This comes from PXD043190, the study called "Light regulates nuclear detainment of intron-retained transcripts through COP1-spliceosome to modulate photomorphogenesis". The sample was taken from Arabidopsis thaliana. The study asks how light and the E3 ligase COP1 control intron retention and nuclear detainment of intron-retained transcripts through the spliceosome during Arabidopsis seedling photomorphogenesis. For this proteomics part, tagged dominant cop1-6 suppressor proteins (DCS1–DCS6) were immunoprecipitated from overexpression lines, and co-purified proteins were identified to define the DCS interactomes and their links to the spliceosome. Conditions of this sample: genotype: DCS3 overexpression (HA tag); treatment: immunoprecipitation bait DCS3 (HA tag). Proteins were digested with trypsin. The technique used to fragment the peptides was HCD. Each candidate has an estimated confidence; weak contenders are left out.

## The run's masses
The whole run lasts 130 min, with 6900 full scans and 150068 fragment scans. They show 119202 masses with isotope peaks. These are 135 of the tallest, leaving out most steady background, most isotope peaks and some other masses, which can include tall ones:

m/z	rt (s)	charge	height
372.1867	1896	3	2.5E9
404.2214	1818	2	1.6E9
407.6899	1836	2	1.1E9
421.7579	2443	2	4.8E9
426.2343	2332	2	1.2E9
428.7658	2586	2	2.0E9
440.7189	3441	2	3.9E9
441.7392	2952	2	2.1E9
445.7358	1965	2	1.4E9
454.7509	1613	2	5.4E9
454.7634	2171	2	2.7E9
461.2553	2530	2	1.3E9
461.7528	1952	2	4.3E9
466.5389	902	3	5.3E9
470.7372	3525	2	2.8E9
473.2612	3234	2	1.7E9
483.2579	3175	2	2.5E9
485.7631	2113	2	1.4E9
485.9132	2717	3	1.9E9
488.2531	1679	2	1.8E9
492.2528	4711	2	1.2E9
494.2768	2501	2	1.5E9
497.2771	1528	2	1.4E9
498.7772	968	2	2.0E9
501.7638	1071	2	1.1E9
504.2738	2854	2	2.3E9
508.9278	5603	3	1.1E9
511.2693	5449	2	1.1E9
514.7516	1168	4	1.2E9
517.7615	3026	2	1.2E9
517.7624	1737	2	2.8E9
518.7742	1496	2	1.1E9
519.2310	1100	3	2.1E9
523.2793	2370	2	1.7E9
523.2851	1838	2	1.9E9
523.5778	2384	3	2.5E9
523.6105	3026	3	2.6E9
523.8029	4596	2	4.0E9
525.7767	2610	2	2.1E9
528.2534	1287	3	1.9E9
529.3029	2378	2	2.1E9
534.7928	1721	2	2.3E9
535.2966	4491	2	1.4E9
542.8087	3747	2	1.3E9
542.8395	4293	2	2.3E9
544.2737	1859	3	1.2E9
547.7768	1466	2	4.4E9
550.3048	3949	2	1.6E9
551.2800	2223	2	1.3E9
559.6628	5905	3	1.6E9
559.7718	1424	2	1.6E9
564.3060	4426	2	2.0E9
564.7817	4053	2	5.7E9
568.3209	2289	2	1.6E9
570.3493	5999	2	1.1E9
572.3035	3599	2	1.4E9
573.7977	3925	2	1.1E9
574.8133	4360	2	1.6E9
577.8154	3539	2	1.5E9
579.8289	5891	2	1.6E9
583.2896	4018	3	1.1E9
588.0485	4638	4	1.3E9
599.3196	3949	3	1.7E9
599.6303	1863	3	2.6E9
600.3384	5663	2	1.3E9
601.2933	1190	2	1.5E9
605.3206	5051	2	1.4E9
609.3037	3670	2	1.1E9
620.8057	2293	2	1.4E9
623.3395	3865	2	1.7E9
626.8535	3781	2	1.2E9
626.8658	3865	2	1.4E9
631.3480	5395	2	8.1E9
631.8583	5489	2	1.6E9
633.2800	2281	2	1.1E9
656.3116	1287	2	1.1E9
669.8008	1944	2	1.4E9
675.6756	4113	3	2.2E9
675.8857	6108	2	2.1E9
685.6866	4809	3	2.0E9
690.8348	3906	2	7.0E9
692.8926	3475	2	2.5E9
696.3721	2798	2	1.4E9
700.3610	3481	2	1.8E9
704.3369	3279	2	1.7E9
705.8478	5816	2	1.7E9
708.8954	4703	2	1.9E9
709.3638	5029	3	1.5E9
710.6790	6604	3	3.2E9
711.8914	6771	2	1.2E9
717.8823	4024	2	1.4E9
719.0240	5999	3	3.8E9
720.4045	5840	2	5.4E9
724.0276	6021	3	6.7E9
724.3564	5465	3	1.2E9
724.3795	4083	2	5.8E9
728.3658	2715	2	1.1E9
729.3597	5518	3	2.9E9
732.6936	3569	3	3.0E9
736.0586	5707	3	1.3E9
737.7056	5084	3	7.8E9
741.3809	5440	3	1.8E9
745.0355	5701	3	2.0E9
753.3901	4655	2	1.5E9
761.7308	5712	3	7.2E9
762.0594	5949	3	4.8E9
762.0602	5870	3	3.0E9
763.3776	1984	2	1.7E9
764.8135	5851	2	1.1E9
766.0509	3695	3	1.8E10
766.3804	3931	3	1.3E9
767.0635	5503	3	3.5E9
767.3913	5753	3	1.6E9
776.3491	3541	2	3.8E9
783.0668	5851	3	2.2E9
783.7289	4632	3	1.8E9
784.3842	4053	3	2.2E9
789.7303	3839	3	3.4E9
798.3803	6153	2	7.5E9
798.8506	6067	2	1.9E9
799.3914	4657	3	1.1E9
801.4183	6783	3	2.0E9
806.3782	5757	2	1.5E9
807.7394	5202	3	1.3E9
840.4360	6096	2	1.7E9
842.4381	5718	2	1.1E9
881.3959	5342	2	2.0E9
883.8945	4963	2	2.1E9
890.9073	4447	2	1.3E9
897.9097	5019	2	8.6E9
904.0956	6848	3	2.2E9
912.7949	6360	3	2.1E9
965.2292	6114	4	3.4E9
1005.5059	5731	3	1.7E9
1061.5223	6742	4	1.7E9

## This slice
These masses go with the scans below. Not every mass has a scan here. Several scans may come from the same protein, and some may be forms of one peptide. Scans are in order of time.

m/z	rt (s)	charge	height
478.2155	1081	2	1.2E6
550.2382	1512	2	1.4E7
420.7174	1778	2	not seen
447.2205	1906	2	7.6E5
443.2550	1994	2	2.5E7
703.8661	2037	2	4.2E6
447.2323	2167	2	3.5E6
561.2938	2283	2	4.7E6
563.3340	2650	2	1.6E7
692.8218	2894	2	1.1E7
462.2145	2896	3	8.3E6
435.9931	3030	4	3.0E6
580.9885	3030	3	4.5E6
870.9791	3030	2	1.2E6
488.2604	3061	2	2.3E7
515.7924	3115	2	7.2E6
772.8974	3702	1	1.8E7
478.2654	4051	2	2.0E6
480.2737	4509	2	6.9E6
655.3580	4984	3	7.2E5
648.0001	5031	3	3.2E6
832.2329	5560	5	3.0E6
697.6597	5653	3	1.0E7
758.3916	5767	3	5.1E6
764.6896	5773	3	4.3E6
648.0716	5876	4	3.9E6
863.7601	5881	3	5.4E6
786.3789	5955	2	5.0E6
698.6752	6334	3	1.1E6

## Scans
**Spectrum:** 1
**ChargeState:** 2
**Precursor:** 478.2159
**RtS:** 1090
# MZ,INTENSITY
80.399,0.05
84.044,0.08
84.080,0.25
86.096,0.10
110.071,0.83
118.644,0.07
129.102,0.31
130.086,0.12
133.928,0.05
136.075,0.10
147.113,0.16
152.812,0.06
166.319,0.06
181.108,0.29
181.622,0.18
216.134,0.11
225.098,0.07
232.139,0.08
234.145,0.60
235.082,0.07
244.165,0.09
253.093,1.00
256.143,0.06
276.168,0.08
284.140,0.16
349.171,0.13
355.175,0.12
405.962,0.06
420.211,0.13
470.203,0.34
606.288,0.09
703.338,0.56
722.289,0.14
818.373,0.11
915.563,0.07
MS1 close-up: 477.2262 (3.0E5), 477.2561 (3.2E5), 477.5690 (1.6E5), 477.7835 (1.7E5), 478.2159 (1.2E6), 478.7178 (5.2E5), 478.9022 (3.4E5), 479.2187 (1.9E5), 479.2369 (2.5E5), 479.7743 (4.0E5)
Proposed peptide: HDPWADSK, 0.99
Peak assignments: 84.080 is Imm-K-NH3; 110.071 is Imm-H; 129.102 is y1-H2O; 130.086 is y1-NH3; 147.113 is y1; 216.134 is y2-H2O; 225.098 is a2; 234.145 is y2; 235.082 is b2-H2O; 253.093 is b2; 256.143 is internal PW-CO; 284.140 is internal PW; 349.171 is y3; 355.175 is internal PWA; 420.211 is y4; 470.203 is internal DPWA; 606.288 is y5; 703.338 is y6; 722.289 is b6; 818.373 is y7

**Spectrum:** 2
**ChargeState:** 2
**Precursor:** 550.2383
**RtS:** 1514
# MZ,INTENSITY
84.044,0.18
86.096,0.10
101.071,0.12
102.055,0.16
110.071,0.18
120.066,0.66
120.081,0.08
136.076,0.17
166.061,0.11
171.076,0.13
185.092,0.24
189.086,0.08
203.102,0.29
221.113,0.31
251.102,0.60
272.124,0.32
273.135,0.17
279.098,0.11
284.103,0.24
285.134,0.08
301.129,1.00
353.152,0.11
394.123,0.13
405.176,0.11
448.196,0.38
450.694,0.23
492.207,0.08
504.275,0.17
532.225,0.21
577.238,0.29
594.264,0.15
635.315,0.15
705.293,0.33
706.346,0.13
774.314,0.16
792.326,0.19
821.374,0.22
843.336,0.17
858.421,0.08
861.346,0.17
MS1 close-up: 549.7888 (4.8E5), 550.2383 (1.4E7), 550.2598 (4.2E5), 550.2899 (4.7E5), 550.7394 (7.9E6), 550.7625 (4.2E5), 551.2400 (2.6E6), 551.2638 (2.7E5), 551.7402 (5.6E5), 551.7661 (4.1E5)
Proposed peptide: DYDAMGAQTK, 0.90
Peak assignments: 84.044 is Imm-Q-NH3; 101.071 is Imm-Q; 136.076 is Imm-Y; 251.102 is a2; 279.098 is b2; 394.123 is b3; 504.275 is y5; 635.315 is y6; 706.346 is y7; 821.374 is y8

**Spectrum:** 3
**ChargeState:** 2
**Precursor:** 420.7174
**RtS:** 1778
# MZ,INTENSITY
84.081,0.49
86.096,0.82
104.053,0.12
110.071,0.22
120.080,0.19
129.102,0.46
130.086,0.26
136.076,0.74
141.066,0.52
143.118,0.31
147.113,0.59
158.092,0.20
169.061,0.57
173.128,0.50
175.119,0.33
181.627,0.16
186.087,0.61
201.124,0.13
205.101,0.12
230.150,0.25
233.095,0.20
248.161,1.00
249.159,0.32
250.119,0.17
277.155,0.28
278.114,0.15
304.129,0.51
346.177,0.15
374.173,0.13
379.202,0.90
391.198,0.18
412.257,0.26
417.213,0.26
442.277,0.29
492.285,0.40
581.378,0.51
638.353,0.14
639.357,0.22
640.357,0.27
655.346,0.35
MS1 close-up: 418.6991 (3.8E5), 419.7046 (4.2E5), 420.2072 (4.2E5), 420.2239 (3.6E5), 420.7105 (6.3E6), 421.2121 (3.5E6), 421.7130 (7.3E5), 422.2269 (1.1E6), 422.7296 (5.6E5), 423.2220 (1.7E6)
Proposed peptide: ANYLMTK, 0.99
Peak assignments: 84.081 is Imm-K-NH3; 86.096 is Imm-L/I; 104.053 is Imm-M; 129.102 is y1-H2O; 130.086 is y1-NH3; 136.076 is Imm-Y; 147.113 is y1; 158.092 is a2; 169.061 is b2-NH3; 186.087 is b2; 205.101 is internal MT-CO; 230.150 is y2-H2O; 233.095 is internal MT; 248.161 is y2; 249.159 is internal YL-CO; 250.119 is internal NY-CO; 277.155 is internal YL; 278.114 is internal NY; 346.177 is internal LMT; 379.202 is y3; 391.198 is internal NYL; 492.285 is y4; 655.346 is y5

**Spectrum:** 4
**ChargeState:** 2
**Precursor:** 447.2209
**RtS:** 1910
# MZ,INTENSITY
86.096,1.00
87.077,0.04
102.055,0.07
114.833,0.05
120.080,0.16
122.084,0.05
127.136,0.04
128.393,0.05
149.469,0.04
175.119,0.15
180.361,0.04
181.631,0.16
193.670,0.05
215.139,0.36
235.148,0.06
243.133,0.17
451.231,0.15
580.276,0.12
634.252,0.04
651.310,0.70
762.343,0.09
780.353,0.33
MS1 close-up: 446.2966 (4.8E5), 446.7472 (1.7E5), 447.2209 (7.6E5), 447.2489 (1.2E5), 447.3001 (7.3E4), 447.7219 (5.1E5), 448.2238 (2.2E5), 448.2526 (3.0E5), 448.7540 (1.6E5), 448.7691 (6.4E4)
Proposed peptide: IEAEFER, 0.95
Peak assignments: 86.096 is Imm-L/I; 102.055 is Imm-E; 120.080 is Imm-F; 175.119 is y1; 215.139 is a2; 243.133 is b2; 451.231 is y3; 580.276 is y4; 651.310 is y5; 762.343 is y6-H2O; 780.353 is y6

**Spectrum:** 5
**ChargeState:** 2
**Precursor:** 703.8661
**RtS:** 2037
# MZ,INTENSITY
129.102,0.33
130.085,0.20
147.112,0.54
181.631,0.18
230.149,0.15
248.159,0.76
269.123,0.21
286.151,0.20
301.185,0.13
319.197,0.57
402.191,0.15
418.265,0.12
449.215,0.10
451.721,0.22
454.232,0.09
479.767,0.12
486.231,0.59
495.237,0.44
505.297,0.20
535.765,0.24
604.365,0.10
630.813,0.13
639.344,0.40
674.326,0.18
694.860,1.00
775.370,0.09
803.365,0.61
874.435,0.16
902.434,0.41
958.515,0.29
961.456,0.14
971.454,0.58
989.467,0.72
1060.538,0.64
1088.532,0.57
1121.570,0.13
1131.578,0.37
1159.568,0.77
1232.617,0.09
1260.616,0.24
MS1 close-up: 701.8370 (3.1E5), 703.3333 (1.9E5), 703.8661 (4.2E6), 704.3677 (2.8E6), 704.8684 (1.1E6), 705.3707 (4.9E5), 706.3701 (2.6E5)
Proposed peptide: ERYPGAEVSVATK, 0.99
Peak assignments: 129.102 is y1-H2O; 130.085 is y1-NH3; 147.112 is y1; 230.149 is y2-H2O; 248.159 is y2; 269.123 is b2-NH3; 286.151 is b2; 301.185 is y3-H2O; 319.197 is y3; 402.191 is b7++; 418.265 is y4; 449.215 is b3; 451.721 is b8++; 454.232 is internal PGAEV; 479.767 is y10++; 486.231 is b9-H2O++; 495.237 is b9++; 505.297 is y5; 535.765 is b10-H2O++; 604.365 is y6; 630.813 is b12++; 639.344 is y12++; 674.326 is b6; 694.860 is p-H2O++; 775.370 is a7; 803.365 is b7; 874.435 is a8; 902.434 is b8; 958.515 is y10; 971.454 is b9-H2O; 989.467 is b9; 1060.538 is a10; 1088.532 is b10; 1121.570 is y11; 1131.578 is a11; 1159.568 is b11; 1232.617 is a12; 1260.616 is b12

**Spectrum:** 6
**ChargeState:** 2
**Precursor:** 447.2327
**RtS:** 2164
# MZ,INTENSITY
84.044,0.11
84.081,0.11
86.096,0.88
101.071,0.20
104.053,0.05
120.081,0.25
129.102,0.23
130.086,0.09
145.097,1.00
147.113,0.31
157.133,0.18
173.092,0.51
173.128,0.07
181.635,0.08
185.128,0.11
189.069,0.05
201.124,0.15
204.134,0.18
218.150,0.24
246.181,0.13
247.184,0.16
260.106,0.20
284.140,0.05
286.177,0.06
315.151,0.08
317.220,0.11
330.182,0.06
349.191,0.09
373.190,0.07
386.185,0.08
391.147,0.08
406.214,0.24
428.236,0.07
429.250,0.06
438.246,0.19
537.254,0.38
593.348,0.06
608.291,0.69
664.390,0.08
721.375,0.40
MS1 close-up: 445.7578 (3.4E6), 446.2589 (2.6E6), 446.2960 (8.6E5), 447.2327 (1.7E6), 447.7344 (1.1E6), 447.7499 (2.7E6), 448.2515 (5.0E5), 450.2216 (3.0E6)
Proposed peptide: TAIAMGMAK, 0.99
Peak assignments: 84.081 is Imm-K-NH3; 86.096 is Imm-L/I; 104.053 is Imm-M; 129.102 is y1-H2O; 130.086 is y1-NH3; 145.097 is a2; 147.113 is y1; 157.133 is internal AI-CO; 173.092 is b2; 185.128 is internal AI; 189.069 is internal MG; 201.124 is y2-NH3; 218.150 is y2; 260.106 is internal AMG; 286.177 is b3; 349.191 is y3; 373.190 is internal IAMG; 391.147 is internal AMGM; 406.214 is y4; 537.254 is y5; 608.291 is y6; 721.375 is y7

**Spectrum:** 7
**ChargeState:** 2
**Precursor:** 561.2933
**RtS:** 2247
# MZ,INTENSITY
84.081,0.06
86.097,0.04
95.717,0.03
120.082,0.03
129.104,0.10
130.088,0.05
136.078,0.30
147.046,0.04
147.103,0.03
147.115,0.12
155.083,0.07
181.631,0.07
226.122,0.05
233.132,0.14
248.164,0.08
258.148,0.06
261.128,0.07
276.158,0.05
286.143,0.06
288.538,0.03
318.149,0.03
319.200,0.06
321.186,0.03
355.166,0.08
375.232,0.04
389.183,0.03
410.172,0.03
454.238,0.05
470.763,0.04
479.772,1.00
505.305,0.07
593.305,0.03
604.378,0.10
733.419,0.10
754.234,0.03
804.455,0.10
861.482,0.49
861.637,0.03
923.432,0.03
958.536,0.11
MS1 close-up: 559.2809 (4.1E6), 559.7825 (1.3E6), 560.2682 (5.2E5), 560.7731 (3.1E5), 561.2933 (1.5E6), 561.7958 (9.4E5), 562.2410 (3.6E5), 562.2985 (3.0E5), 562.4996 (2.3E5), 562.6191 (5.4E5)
Relative to scan 5, this peptide measures about 285.15 Da lighter. The peaks in common include scan 5's y1, y2, y3, y5, y6, y10 and y10++. Shifted by that mass: that scan's b6 to 389.183 (b4 here).
Proposed peptide: YPGAEVSVATK, 0.99
Peak assignments: 84.081 is Imm-K-NH3; 129.104 is y1-H2O; 130.088 is y1-NH3; 136.078 is Imm-Y; 147.115 is y1; 155.083 is internal PG; 226.122 is internal PGA; 233.132 is a2; 248.164 is y2; 258.148 is internal SVA; 261.128 is b2; 318.149 is b3; 319.200 is y3; 355.166 is internal PGAE; 389.183 is b4; 454.238 is internal PGAEV; 470.763 is y10-H2O++; 479.772 is y10++; 505.305 is y5; 604.378 is y6; 733.419 is y7; 804.455 is y8; 861.482 is y9; 958.536 is y10

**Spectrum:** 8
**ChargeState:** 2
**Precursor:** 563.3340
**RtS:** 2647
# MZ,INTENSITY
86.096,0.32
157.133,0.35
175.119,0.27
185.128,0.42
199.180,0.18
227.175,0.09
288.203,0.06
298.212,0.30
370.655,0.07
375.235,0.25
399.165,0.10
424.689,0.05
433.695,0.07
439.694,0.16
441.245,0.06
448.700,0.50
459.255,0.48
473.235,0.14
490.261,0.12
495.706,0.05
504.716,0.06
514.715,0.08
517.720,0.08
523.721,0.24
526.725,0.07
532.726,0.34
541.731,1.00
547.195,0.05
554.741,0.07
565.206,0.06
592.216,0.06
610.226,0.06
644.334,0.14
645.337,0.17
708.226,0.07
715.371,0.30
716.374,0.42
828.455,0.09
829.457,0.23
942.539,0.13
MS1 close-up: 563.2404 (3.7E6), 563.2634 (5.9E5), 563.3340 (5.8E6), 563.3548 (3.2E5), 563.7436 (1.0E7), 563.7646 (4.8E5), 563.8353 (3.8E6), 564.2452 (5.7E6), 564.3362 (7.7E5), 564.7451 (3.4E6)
Proposed peptide: AILIAGQPGTGK, 0.90
Peak assignments: 86.096 is Imm-L/I; 157.133 is a2; 185.128 is b2; 298.212 is b3; 441.245 is y5-H2O; 459.255 is y5; 644.334 is y7; 715.371 is y8; 828.455 is y9

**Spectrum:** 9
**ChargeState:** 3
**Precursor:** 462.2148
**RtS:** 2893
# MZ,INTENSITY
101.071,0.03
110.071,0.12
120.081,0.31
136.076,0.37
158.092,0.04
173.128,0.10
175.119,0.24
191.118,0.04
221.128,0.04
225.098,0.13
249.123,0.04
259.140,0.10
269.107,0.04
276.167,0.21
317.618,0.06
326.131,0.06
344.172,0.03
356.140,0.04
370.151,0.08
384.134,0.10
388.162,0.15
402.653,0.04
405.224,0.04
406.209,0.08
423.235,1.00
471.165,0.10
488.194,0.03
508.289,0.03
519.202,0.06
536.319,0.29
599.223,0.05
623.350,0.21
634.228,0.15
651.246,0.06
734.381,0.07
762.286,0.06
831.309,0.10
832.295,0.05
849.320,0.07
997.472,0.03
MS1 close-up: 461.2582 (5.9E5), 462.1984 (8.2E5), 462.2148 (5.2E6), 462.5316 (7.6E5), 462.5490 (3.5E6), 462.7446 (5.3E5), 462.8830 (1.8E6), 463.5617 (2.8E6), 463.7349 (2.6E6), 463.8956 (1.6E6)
Proposed peptide: YSHMDQSLFTR, 0.99
Peak assignments: 101.071 is Imm-Q; 110.071 is Imm-H; 120.081 is Imm-F; 136.076 is Imm-Y; 158.092 is y1-NH3; 175.119 is y1; 221.128 is internal FT-CO; 225.098 is internal SH; 249.123 is internal FT; 259.140 is y2-NH3; 269.107 is internal HM; 276.167 is y2; 317.618 is b5++; 356.140 is internal SHM; 370.151 is b3-H2O; 384.134 is internal HMD; 388.162 is b3; 405.224 is y3-H2O; 406.209 is y3-NH3; 423.235 is y3; 471.165 is internal SHMD; 519.202 is b4; 536.319 is y4; 623.350 is y5; 634.228 is b5; 734.381 is y6-NH3; 762.286 is b6; 831.309 is b7-H2O; 832.295 is b7-NH3; 849.320 is b7; 997.472 is y8

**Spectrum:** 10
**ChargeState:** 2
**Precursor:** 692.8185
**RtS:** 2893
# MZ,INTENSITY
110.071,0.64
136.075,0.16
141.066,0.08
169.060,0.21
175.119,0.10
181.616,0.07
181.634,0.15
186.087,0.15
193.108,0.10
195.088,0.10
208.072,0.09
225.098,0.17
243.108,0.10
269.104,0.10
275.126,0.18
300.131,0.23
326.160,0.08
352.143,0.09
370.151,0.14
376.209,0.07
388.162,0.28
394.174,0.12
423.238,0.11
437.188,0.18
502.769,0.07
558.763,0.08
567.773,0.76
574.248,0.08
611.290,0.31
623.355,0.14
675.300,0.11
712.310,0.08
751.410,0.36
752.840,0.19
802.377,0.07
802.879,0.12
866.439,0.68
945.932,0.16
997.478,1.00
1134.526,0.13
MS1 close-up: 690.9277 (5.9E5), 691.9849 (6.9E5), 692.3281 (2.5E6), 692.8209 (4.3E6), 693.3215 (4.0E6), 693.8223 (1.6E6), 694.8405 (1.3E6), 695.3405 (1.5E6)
Same neutral mass as scan 9, at another charge and at about the same time. The peaks in common include scan 9's b3, y1, y3, y5 and y8.
Proposed peptide: YSHMDQSLFTR, 0.99
Peak assignments: 110.071 is Imm-H; 136.075 is Imm-Y; 175.119 is y1; 225.098 is internal SH; 370.151 is b3-H2O; 376.209 is y6++; 388.162 is b3; 423.238 is y3; 558.763 is y9-H2O++; 567.773 is y9++; 611.290 is y10++; 623.355 is y5; 751.410 is y6; 866.439 is y7; 997.478 is y8

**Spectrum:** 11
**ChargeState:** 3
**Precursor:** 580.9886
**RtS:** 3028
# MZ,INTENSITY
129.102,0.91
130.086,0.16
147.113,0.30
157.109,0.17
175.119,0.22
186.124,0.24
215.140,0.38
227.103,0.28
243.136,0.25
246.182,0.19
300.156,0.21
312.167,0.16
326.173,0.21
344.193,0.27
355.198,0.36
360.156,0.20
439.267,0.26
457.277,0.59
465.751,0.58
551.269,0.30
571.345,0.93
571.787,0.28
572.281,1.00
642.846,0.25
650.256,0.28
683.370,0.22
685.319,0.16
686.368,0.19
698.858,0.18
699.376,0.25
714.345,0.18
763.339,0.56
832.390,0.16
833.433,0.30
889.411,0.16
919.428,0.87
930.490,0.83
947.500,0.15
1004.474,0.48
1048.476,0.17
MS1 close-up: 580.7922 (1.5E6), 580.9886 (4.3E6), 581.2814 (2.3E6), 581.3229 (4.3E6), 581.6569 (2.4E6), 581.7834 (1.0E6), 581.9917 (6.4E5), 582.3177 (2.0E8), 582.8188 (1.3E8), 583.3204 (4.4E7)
Proposed peptide: TGGKLPEKPFDPEVVK, 0.99
Peak assignments: 129.102 is y1-H2O; 130.086 is y1-NH3; 147.113 is y1; 246.182 is y2; 326.173 is internal PEV; 344.193 is b4; 355.198 is internal PEK; 360.156 is internal PFD; 439.267 is b5-H2O; 457.277 is b5; 465.751 is y8++; 571.345 is y5; 642.846 is y11++; 683.370 is b7; 685.319 is internal PFDPEV; 686.368 is y6; 698.858 is b13++; 714.345 is internal PEKPFD; 833.433 is y7; 930.490 is y8
Likely also present: LEGVINDMDR, charge 2, m/z 581.28; its peaks: 175.119 is y1; 243.136 is b2; 300.156 is b3; 650.256 is y5; 763.339 is y6; 919.428 is y8; 1048.476 is y9

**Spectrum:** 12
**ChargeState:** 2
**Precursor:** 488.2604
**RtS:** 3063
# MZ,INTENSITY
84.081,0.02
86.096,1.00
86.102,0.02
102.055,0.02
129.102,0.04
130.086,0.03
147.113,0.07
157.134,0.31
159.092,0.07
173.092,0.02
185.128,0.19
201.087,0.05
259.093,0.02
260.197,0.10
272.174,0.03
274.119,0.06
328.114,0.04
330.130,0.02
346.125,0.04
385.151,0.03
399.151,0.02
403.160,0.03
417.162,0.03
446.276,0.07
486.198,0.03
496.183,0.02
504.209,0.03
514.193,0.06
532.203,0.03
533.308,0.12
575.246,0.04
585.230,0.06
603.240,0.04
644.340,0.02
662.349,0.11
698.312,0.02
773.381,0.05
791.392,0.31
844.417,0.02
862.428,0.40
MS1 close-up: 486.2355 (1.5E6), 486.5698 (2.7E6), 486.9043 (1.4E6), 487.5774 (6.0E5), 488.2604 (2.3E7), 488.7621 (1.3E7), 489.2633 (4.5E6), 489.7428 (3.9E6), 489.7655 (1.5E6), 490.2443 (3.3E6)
Proposed peptide: IAEESWIK, 0.99
Peak assignments: 84.081 is Imm-K-NH3; 86.096 is Imm-L/I; 102.055 is Imm-E; 129.102 is y1-H2O; 130.086 is y1-NH3; 147.113 is y1; 157.134 is a2; 159.092 is Imm-W; 173.092 is internal AE-CO; 185.128 is b2; 201.087 is internal AE; 259.093 is internal EE; 260.197 is y2; 274.119 is internal SW; 328.114 is internal EES-H2O; 330.130 is internal AEE; 346.125 is internal EES; 385.151 is internal ESW-H2O; 403.160 is internal ESW; 417.162 is internal AEES; 446.276 is y3; 532.203 is internal EESW; 533.308 is y4; 644.340 is y5-H2O; 662.349 is y5; 698.312 is b6-H2O; 773.381 is y6-H2O; 791.392 is y6; 844.417 is y7-H2O; 862.428 is y7

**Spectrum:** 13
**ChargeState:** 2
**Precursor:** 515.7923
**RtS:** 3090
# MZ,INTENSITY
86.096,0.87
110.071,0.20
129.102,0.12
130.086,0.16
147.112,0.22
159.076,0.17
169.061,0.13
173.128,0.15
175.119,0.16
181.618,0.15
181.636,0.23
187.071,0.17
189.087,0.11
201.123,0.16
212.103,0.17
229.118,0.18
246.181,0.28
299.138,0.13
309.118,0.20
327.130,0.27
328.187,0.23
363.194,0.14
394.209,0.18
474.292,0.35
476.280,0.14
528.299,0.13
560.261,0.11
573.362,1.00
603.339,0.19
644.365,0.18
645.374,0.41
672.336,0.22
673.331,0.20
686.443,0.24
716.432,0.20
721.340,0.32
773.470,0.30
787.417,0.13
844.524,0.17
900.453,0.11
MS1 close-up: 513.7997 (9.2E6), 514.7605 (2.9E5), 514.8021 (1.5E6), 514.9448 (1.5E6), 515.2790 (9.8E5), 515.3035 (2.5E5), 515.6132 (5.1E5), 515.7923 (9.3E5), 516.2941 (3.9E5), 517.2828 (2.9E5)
Proposed peptide: EGASIVEVVK, 0.99
Peak assignments: 86.096 is Imm-L/I; 129.102 is y1-H2O; 130.086 is y1-NH3; 147.112 is y1; 159.076 is a2; 169.061 is b2-H2O; 173.128 is internal SI-CO; 187.071 is b2; 201.123 is internal SI; 229.118 is internal VE; 246.181 is y2; 327.130 is b4-H2O; 328.187 is internal VEV; 474.292 is y4; 573.362 is y5; 686.443 is y6; 773.470 is y7; 844.524 is y8

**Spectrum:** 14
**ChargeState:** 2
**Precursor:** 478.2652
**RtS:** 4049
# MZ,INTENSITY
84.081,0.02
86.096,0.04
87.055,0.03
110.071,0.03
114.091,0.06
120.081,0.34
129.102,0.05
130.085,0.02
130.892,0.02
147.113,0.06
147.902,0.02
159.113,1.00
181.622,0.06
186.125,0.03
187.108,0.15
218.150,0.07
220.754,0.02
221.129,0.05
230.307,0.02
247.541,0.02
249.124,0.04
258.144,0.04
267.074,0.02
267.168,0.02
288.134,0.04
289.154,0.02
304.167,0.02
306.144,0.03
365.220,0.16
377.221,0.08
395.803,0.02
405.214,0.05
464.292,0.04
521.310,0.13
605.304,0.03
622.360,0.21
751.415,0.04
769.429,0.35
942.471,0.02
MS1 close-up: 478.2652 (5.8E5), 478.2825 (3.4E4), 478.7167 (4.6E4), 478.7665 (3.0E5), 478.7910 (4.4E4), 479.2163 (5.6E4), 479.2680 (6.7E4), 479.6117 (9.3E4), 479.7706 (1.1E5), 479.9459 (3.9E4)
Proposed peptide: SVFTGVFAK, 0.99
Peak assignments: 84.081 is Imm-K-NH3; 120.081 is Imm-F; 129.102 is y1-H2O; 130.085 is y1-NH3; 147.113 is y1; 159.113 is a2; 187.108 is b2; 218.150 is y2; 221.129 is internal FT-CO; 249.124 is internal FT; 258.144 is internal TGV; 288.134 is internal FTG-H2O; 304.167 is internal GVF; 306.144 is internal FTG; 365.220 is y3; 405.214 is internal VFTG; 464.292 is y4; 521.310 is y5; 622.360 is y6; 751.415 is y7-H2O; 769.429 is y7

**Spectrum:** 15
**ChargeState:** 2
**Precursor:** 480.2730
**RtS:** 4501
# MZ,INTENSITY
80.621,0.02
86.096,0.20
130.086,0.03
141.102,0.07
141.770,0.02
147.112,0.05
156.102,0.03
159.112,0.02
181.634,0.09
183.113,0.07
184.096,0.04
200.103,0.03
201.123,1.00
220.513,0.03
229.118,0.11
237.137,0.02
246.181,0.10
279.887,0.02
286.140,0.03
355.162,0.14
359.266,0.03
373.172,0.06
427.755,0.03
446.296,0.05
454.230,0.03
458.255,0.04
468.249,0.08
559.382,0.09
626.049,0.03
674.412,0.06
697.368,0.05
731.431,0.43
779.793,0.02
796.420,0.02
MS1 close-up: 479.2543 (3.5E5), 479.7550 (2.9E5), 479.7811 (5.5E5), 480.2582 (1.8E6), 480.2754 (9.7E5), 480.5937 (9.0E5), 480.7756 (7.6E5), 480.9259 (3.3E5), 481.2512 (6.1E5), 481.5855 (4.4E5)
Proposed peptide: DLGDLSIVK, 0.99
Peak assignments: 86.096 is Imm-L/I; 130.086 is y1-NH3; 147.112 is y1; 201.123 is a2; 229.118 is b2; 246.181 is y2; 286.140 is b3; 359.266 is y3; 373.172 is internal GDLS; 446.296 is y4; 559.382 is y5; 674.412 is y6; 731.431 is y7

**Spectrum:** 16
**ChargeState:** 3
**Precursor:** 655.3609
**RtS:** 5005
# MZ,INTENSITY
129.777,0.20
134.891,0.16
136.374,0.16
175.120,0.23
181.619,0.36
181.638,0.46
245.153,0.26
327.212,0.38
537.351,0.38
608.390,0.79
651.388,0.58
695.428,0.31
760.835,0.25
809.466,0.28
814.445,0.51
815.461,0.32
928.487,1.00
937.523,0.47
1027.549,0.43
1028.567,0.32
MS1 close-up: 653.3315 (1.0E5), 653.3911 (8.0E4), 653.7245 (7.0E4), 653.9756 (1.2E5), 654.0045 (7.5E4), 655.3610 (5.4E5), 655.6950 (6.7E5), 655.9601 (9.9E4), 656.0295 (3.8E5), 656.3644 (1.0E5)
Proposed peptide: RGIPLASNQVNYSLIYR, 0.99
Peak assignments: 175.120 is y1; 327.212 is b3; 537.351 is b5; 608.390 is b6; 651.388 is y5; 695.428 is b7; 809.466 is b8; 814.445 is y6; 928.487 is y7; 937.523 is b9; 1027.549 is y8

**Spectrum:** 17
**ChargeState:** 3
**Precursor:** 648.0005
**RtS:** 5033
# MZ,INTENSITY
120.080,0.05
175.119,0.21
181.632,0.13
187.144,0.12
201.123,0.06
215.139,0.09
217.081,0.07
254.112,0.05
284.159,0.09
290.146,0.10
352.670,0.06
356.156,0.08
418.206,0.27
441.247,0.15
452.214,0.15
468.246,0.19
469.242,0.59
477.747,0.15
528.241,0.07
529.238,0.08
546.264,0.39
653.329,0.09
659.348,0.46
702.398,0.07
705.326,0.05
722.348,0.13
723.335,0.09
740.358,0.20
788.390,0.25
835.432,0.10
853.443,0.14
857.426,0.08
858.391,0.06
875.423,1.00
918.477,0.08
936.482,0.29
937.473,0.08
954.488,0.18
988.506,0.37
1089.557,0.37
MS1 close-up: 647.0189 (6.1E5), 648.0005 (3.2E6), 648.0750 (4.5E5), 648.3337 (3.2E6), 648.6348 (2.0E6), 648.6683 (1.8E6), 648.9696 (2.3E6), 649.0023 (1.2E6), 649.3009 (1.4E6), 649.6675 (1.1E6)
Proposed peptide: PGSNLPSSITLSEIQQDR, 0.99
Peak assignments: 175.119 is y1; 187.144 is internal IT-CO; 201.123 is internal SI; 215.139 is internal IT; 217.081 is internal SE; 290.146 is y2; 356.156 is b4; 418.206 is y3; 441.247 is a5; 452.214 is b5-NH3; 469.242 is b5; 529.238 is y4-NH3; 546.264 is y4; 653.329 is b7; 659.348 is y5; 722.348 is b8-H2O; 723.335 is b8-NH3; 740.358 is b8; 788.390 is y6; 835.432 is b9-H2O; 853.443 is b9; 858.391 is y7-NH3; 875.423 is y7; 936.482 is b10-H2O; 937.473 is b10-NH3; 954.488 is b10; 988.506 is y8; 1089.557 is y9

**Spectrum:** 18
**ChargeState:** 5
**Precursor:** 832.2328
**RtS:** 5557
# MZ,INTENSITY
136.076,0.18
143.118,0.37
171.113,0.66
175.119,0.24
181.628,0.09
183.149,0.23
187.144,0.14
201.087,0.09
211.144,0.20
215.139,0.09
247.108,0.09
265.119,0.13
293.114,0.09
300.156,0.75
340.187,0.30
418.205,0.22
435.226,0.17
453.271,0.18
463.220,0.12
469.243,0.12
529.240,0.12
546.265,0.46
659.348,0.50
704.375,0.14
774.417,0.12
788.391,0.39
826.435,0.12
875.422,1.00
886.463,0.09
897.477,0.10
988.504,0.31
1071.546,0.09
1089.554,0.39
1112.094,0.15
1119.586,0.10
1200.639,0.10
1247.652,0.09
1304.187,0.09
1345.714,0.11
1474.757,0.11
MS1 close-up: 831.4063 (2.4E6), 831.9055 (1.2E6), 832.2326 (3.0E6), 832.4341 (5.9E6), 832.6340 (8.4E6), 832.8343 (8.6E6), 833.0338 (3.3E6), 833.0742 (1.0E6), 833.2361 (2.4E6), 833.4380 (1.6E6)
Compared with scan 17, this peptide measures about 2215.15 Da heavier. The peaks in common include that scan's y1, y3, y4, y5, y6, y7, y8 and y9.
Proposed peptide: VAEYPLELPSHPAEKPLESKPGSNLPSSITLSEIQQDR, 0.90
Peak assignments: 136.076 is Imm-Y; 143.118 is a2; 171.113 is b2; 175.119 is y1; 183.149 is internal PL-CO; 187.144 is internal IT-CO; 201.087 is internal AE; 211.144 is internal PL; 215.139 is internal IT; 265.119 is y4-NH3++; 293.114 is internal EY; 300.156 is b3; 340.187 is internal PLE; 418.205 is y3; 435.226 is a4; 453.271 is internal PLEL; 463.220 is b4; 469.243 is internal PGSNL; 529.240 is y4-NH3; 546.265 is y4; 659.348 is y5; 788.391 is y6; 875.422 is y7; 897.477 is b8-H2O; 988.504 is y8; 1071.546 is y9-H2O; 1089.554 is y9; 1304.187 is y24-NH3++

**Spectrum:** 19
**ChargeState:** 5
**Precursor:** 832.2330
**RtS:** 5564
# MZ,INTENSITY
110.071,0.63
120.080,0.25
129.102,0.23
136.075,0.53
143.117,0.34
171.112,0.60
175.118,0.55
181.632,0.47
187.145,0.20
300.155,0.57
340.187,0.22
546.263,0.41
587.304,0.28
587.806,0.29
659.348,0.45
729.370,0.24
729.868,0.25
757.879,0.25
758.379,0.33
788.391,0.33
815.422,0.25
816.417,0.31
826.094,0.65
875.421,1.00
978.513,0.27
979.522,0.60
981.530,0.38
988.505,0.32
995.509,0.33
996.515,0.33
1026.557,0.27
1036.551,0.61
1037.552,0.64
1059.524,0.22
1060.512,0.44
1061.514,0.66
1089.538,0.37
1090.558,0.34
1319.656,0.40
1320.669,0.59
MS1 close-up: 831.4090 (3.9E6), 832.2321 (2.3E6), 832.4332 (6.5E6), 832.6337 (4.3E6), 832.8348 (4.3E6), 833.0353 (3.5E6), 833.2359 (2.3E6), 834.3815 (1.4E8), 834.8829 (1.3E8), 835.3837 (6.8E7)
The same precursor as scan 18 and at about the same time. Shared peaks include that scan's b2, b3, y1, y4, y5, y6, y7 and y8.
Proposed peptide: VAEYPLELPSHPAEKPLESKPGSNLPSSITLSEIQQDR, 0.60
Peak assignments: 110.071 is Imm-H; 136.075 is Imm-Y; 143.117 is a2; 171.112 is b2; 175.118 is y1; 300.155 is b3; 340.187 is internal PLE; 546.263 is y4; 659.348 is y5; 758.379 is b14-H2O++; 788.391 is y6; 875.421 is y7; 988.505 is y8

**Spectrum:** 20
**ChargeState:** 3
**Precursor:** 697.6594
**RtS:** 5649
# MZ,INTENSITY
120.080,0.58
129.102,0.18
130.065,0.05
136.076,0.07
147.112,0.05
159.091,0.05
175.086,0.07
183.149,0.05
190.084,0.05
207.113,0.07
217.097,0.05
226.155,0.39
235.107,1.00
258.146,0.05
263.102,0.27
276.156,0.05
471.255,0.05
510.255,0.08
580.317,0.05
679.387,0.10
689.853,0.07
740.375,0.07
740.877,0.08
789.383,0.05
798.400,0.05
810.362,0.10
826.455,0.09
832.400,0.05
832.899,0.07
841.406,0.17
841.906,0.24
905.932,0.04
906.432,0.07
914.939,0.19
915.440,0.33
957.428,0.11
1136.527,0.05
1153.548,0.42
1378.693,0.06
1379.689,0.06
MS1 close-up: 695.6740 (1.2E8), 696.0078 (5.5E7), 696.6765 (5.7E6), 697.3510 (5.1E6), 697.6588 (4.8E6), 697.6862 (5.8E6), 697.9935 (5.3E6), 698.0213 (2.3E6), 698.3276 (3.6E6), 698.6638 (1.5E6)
Proposed peptide: DFFSDTPKPVFNGESFEK, 0.99
Peak assignments: 120.080 is Imm-F; 129.102 is y1-H2O; 147.112 is y1; 226.155 is internal PK; 235.107 is a2; 258.146 is y2-H2O; 263.102 is b2; 276.156 is y2; 510.255 is y4; 689.853 is y12++; 740.375 is y13++; 740.877 is y13++ iso1; 789.383 is y14-NH3++; 810.362 is y7; 832.400 is y15-H2O++; 832.899 is y15-NH3++; 841.406 is y15++; 841.906 is y15++ iso1; 905.932 is y16-H2O++; 906.432 is y16-NH3++; 914.939 is y16++; 915.440 is y16++ iso1; 957.428 is y8; 1136.527 is y10-NH3; 1153.548 is y10; 1378.693 is y12; 1379.689 is y12 iso1

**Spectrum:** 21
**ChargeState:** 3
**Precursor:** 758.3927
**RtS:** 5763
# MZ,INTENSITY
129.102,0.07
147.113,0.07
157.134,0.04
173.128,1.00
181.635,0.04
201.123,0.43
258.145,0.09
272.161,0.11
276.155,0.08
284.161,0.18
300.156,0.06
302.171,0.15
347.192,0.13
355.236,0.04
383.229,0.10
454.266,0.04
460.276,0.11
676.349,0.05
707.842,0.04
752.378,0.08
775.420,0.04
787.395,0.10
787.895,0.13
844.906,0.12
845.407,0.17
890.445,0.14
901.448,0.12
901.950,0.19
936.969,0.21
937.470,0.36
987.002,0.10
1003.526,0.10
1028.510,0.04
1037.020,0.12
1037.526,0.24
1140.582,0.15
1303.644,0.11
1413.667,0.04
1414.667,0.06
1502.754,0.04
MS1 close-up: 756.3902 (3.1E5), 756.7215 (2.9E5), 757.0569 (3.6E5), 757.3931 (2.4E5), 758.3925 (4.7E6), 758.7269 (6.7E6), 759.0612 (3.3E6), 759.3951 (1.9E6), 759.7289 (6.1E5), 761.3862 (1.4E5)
Proposed peptide: TVTVALDAAQYHIDVTDIAEK, 0.99
Peak assignments: 129.102 is y1-H2O; 147.113 is y1; 173.128 is a2; 201.123 is b2; 258.145 is y2-H2O; 272.161 is internal TVA; 276.155 is y2; 284.161 is b3-H2O; 300.156 is internal ALD; 302.171 is b3; 347.192 is y3; 383.229 is b4-H2O; 454.266 is b5-H2O; 460.276 is y4; 676.349 is y6; 707.842 is y12-NH3++; 752.378 is p-H2O+++; 775.420 is y7; 787.395 is y14++; 787.895 is y14++ iso1; 844.906 is y15++; 845.407 is y15++ iso1; 890.445 is y8; 901.448 is y16++; 901.950 is y16++ iso1; 936.969 is y17++; 937.470 is y17++ iso1; 1003.526 is y9; 1028.510 is y19-NH3++; 1037.020 is y19++; 1037.526 is y19++ iso1; 1140.582 is y10; 1303.644 is y11; 1414.667 is y12-NH3; 1502.754 is y13

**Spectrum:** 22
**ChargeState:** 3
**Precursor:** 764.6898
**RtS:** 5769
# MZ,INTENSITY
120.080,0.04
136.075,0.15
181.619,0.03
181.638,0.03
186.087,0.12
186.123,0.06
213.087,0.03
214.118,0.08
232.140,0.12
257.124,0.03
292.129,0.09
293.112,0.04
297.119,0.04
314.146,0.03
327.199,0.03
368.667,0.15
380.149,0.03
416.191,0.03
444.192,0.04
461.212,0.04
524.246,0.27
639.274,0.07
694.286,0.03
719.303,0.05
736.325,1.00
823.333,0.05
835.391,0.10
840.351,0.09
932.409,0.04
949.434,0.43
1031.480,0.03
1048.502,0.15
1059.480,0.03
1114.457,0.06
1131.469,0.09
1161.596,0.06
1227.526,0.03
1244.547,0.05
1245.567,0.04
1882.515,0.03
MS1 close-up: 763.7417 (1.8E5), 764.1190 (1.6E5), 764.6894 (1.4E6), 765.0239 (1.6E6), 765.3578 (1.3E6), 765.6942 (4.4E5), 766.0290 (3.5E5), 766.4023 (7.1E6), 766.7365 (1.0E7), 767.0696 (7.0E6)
Proposed peptide: ANAGFSYEYQLVNVPDYEGR, 0.99
Peak assignments: 120.080 is Imm-F; 136.075 is Imm-Y; 186.087 is b2; 186.123 is internal VN-CO; 213.087 is internal PD; 214.118 is internal VN; 232.140 is y2; 257.124 is b3; 292.129 is internal YQ; 293.112 is internal YE; 297.119 is b4-NH3; 314.146 is b4; 368.667 is y6++; 444.192 is b5-NH3; 461.212 is b5; 524.246 is y4; 639.274 is y5; 694.286 is b7-NH3; 719.303 is y6-NH3; 736.325 is y6; 835.391 is y7; 840.351 is b8; 932.409 is y8-NH3; 949.434 is y8; 1031.480 is y9-NH3; 1048.502 is y9; 1131.469 is b10; 1161.596 is y10; 1227.526 is b11-NH3; 1244.547 is b11

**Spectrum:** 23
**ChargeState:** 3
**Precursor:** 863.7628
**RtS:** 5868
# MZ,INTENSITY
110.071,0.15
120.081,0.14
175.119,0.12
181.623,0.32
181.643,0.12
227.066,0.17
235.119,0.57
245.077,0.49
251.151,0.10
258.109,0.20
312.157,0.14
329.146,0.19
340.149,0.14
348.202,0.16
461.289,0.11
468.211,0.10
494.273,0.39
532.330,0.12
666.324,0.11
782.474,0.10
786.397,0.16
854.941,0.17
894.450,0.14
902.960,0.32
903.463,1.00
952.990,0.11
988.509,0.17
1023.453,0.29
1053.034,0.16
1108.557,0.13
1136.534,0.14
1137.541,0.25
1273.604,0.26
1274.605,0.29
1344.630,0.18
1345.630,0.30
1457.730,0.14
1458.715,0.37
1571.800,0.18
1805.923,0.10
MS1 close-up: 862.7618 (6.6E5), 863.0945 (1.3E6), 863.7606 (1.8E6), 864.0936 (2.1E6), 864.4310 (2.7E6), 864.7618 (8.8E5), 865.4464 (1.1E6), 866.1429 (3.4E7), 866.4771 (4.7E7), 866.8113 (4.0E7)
Proposed peptide: EDIQEAVPHLLAHINNEGDTAFR, 0.90
Peak assignments: 110.071 is Imm-H; 120.081 is Imm-F; 175.119 is y1; 227.066 is b2-H2O; 245.077 is b2; 329.146 is internal QEA; 340.149 is b3-H2O; 348.202 is internal PHL; 461.289 is internal PHLL; 468.211 is b4-H2O; 494.273 is y4; 666.324 is y6; 894.450 is y16-NH3++; 902.960 is y16++; 1023.453 is y9; 1136.534 is y10; 1273.604 is y11; 1274.605 is y11 iso1; 1344.630 is y12; 1345.630 is y12 iso1; 1457.730 is y13

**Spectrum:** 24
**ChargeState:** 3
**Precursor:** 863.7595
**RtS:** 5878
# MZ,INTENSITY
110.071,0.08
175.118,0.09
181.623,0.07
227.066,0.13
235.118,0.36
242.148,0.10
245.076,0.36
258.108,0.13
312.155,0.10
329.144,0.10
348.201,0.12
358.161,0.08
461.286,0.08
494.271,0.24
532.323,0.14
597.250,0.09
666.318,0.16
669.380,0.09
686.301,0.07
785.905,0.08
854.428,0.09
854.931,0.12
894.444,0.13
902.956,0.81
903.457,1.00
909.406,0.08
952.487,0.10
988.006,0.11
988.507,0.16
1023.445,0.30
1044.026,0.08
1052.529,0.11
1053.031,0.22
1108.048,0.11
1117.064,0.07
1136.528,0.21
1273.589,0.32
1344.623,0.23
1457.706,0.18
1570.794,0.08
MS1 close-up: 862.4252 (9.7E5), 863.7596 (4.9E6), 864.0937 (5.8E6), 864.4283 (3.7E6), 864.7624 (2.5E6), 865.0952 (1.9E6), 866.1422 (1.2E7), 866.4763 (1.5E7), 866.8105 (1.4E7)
Same precursor as scan 23 and at about the same time. Recurring here: that scan's y4, y6, y9, y10, y11, y12, y13 and y16++.
Proposed peptide: EDIQEAVPHLLAHINNEGDTAFR, 0.99
Peak assignments: 110.071 is Imm-H; 175.118 is y1; 227.066 is b2-H2O; 235.118 is internal PH; 242.148 is internal IQ; 245.076 is b2; 258.108 is internal QE; 329.144 is internal QEA; 348.201 is internal PHL; 358.161 is b3; 461.286 is internal PHLL; 494.271 is y4; 532.323 is internal PHLLA; 597.250 is b5-H2O; 666.318 is y6; 669.380 is internal PHLLAH; 686.301 is b6; 785.905 is y14++; 854.428 is y15++; 854.931 is y15++ iso1; 894.444 is y16-NH3++; 902.956 is y16++; 903.457 is y16++ iso1; 909.406 is y8; 952.487 is y17++; 988.006 is y18++; 988.507 is y18++ iso1; 1023.445 is y9; 1052.529 is y19++; 1053.031 is y19++ iso1; 1108.048 is y20-NH3++; 1136.528 is y10; 1273.589 is y11; 1344.623 is y12; 1457.706 is y13; 1570.794 is y14

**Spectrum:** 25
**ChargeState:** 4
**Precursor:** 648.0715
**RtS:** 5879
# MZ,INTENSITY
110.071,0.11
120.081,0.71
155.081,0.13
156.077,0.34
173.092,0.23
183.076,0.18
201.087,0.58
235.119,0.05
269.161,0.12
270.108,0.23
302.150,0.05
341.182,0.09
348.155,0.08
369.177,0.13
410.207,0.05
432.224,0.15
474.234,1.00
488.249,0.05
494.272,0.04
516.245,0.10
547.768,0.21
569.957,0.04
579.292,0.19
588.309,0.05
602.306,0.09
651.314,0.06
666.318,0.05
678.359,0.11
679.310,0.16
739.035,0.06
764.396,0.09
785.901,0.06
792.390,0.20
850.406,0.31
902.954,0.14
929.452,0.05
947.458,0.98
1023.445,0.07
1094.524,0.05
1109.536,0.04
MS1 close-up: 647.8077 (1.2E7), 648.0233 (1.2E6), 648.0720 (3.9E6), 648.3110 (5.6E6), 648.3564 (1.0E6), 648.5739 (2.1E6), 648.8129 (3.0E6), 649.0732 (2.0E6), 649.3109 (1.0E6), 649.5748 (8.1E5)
The same neutral mass as scan 24, in a different charge state and at about the same time. Shared peaks include that scan's y4, y6, y9, y14++ and y16++.
Proposed peptide: EDIQEAVPHLLAHINNEGDTAFR, 0.90
Peak assignments: 110.071 is Imm-H; 120.081 is Imm-F; 494.272 is y4; 569.957 is y15+++; 602.306 is y16+++; 666.318 is y6; 785.901 is y14++; 902.954 is y16++; 1023.445 is y9

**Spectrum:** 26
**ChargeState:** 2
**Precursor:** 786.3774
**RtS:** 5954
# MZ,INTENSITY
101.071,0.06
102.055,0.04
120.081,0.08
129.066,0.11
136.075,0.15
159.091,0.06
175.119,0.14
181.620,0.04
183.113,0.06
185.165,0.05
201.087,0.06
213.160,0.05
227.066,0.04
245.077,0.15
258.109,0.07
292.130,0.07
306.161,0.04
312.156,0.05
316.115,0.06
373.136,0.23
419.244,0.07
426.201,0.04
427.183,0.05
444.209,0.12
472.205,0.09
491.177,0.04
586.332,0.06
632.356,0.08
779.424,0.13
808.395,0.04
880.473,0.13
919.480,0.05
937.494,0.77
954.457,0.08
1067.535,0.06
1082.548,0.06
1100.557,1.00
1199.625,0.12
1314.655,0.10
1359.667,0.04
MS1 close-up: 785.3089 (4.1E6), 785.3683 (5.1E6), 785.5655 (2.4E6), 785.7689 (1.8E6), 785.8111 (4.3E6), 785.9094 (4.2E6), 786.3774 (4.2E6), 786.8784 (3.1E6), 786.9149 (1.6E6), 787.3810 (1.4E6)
Proposed peptide: GAEDVYGTFNVLMR, 0.99
Peak assignments: 101.071 is a2; 102.055 is Imm-E; 120.081 is Imm-F; 129.066 is b2; 136.075 is Imm-Y; 175.119 is y1; 185.165 is internal VL-CO; 201.087 is internal AE; 213.160 is internal VL; 227.066 is internal ED-H2O; 245.077 is internal ED; 258.109 is b3; 306.161 is y2; 316.115 is internal AED; 373.136 is b4; 419.244 is y3; 444.209 is a5; 472.205 is b5; 632.356 is y5; 779.424 is y6; 880.473 is y7; 919.480 is y8-H2O; 937.494 is y8; 1082.548 is y9-H2O; 1100.557 is y9; 1199.625 is y10; 1314.655 is y11

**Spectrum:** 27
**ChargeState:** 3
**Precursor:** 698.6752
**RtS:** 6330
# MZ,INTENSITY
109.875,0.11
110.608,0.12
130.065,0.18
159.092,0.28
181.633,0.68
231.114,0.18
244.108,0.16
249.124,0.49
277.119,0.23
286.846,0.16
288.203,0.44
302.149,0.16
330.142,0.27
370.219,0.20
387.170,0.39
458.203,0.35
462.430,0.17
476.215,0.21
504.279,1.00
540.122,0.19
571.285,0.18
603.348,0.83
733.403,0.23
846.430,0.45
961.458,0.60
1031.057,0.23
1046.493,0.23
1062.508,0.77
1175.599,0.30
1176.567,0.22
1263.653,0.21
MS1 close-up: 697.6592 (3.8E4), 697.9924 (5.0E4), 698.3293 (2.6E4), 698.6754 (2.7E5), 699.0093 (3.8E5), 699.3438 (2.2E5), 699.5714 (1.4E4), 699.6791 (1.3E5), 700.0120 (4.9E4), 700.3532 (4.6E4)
Proposed peptide: EFAGAIGWSLTDNEVSELR, 0.99
Peak assignments: 159.092 is Imm-W; 244.108 is internal GW; 249.124 is a2; 277.119 is b2; 288.203 is y2; 330.142 is b3-H2O; 387.170 is b4-H2O; 458.203 is b5-H2O; 476.215 is b5; 504.279 is y4; 571.285 is b6-H2O; 603.348 is y5; 846.430 is y7; 961.458 is y8; 1062.508 is y9; 1175.599 is y10

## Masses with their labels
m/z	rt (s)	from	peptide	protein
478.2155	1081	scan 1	HDPWADSK	EMB2765 (A0A178VV92)
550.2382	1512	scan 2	DYDAMGAQTK	RuvB-like helicase (A0A178UA55)
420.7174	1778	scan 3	ANYLMTK	EMB2765 (A0A178VV92)
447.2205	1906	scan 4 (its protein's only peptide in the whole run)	IEAEFER	TNO1 (rests on one peptide)
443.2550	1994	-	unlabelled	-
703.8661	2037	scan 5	ERYPGAEVSVATK	At1g06690
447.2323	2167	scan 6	TAIAMGMAK	RuvB-like helicase (A0A178UA55)
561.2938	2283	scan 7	YPGAEVSVATK	At1g06690
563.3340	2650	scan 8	AILIAGQPGTGK	RuvB-like helicase (A0A178UA55)
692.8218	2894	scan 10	YSHMDQSLFTR	EMB2765 (A0A178VV92)
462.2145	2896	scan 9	YSHMDQSLFTR	EMB2765 (A0A178VV92)
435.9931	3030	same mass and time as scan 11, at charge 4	TGGKLPEKPFDPEVVK	EMB2765 (A0A178VV92)
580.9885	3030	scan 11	TGGKLPEKPFDPEVVK	EMB2765 (A0A178VV92)
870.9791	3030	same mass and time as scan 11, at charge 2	TGGKLPEKPFDPEVVK	EMB2765 (A0A178VV92)
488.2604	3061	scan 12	IAEESWIK	EMB2765 (A0A178VV92)
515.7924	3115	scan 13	EGASIVEVVK	NAD-ME2
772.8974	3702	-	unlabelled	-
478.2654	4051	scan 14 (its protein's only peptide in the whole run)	SVFTGVFAK	RPL7A (rests on one peptide)
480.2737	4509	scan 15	DLGDLSIVK	EMB2765 (A0A178VV92)
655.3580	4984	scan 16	RGIPLASNQVNYSLIYR	At1g06690
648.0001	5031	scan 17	PGSNLPSSITLSEIQQDR	EMB2765 (A0A178VV92)
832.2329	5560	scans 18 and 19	VAEYPLELPSHPAEKPLESKPGSNLPSSITLSEIQQDR	EMB2765 (A0A178VV92)
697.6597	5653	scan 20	DFFSDTPKPVFNGESFEK	EMB2765 (A0A178VV92)
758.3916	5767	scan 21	TVTVALDAAQYHIDVTDIAEK	EMB2765 (A0A178VV92)
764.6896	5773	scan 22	ANAGFSYEYQLVNVPDYEGR	EMB2765 (A0A178VV92)
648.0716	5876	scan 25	EDIQEAVPHLLAHINNEGDTAFR	EMB2765 (A0A178VV92)
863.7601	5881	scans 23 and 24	EDIQEAVPHLLAHINNEGDTAFR	EMB2765 (A0A178VV92)
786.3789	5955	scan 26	GAEDVYGTFNVLMR	EMB2765 (A0A178VV92)
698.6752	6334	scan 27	EFAGAIGWSLTDNEVSELR	At1g06690

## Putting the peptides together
- Scans 1, 3, 9, 10, 11, 12, 15, 17, 18, 20, 21, 22, 23, 24, 25 and 26: 13 peptides of EMB2765 (AXX17_At2g35650, A0A178VV92). These scans cover residues 17-54, 58-81, 438-445, 528-550, 676-710, 1033-1050, 1085-1091, 1173-1183, 1214-1222 and 1230-1249 of its 1509 residues. Scan 19 may belong here too.
- Scans 2, 6 and 8: 3 peptides of RuvB-like helicase (At5g67630, A0A178UA55). These scans cover residues 68-88 and 211-220 of its 469 residues.
- Scans 5, 7, 16 and 27: 4 peptides of Uncharacterized oxidoreductase At1g06690, chloroplastic (At1g06690, Q94A68). These scans cover residues 132-144, 225-241 and 342-360 of its 377 residues.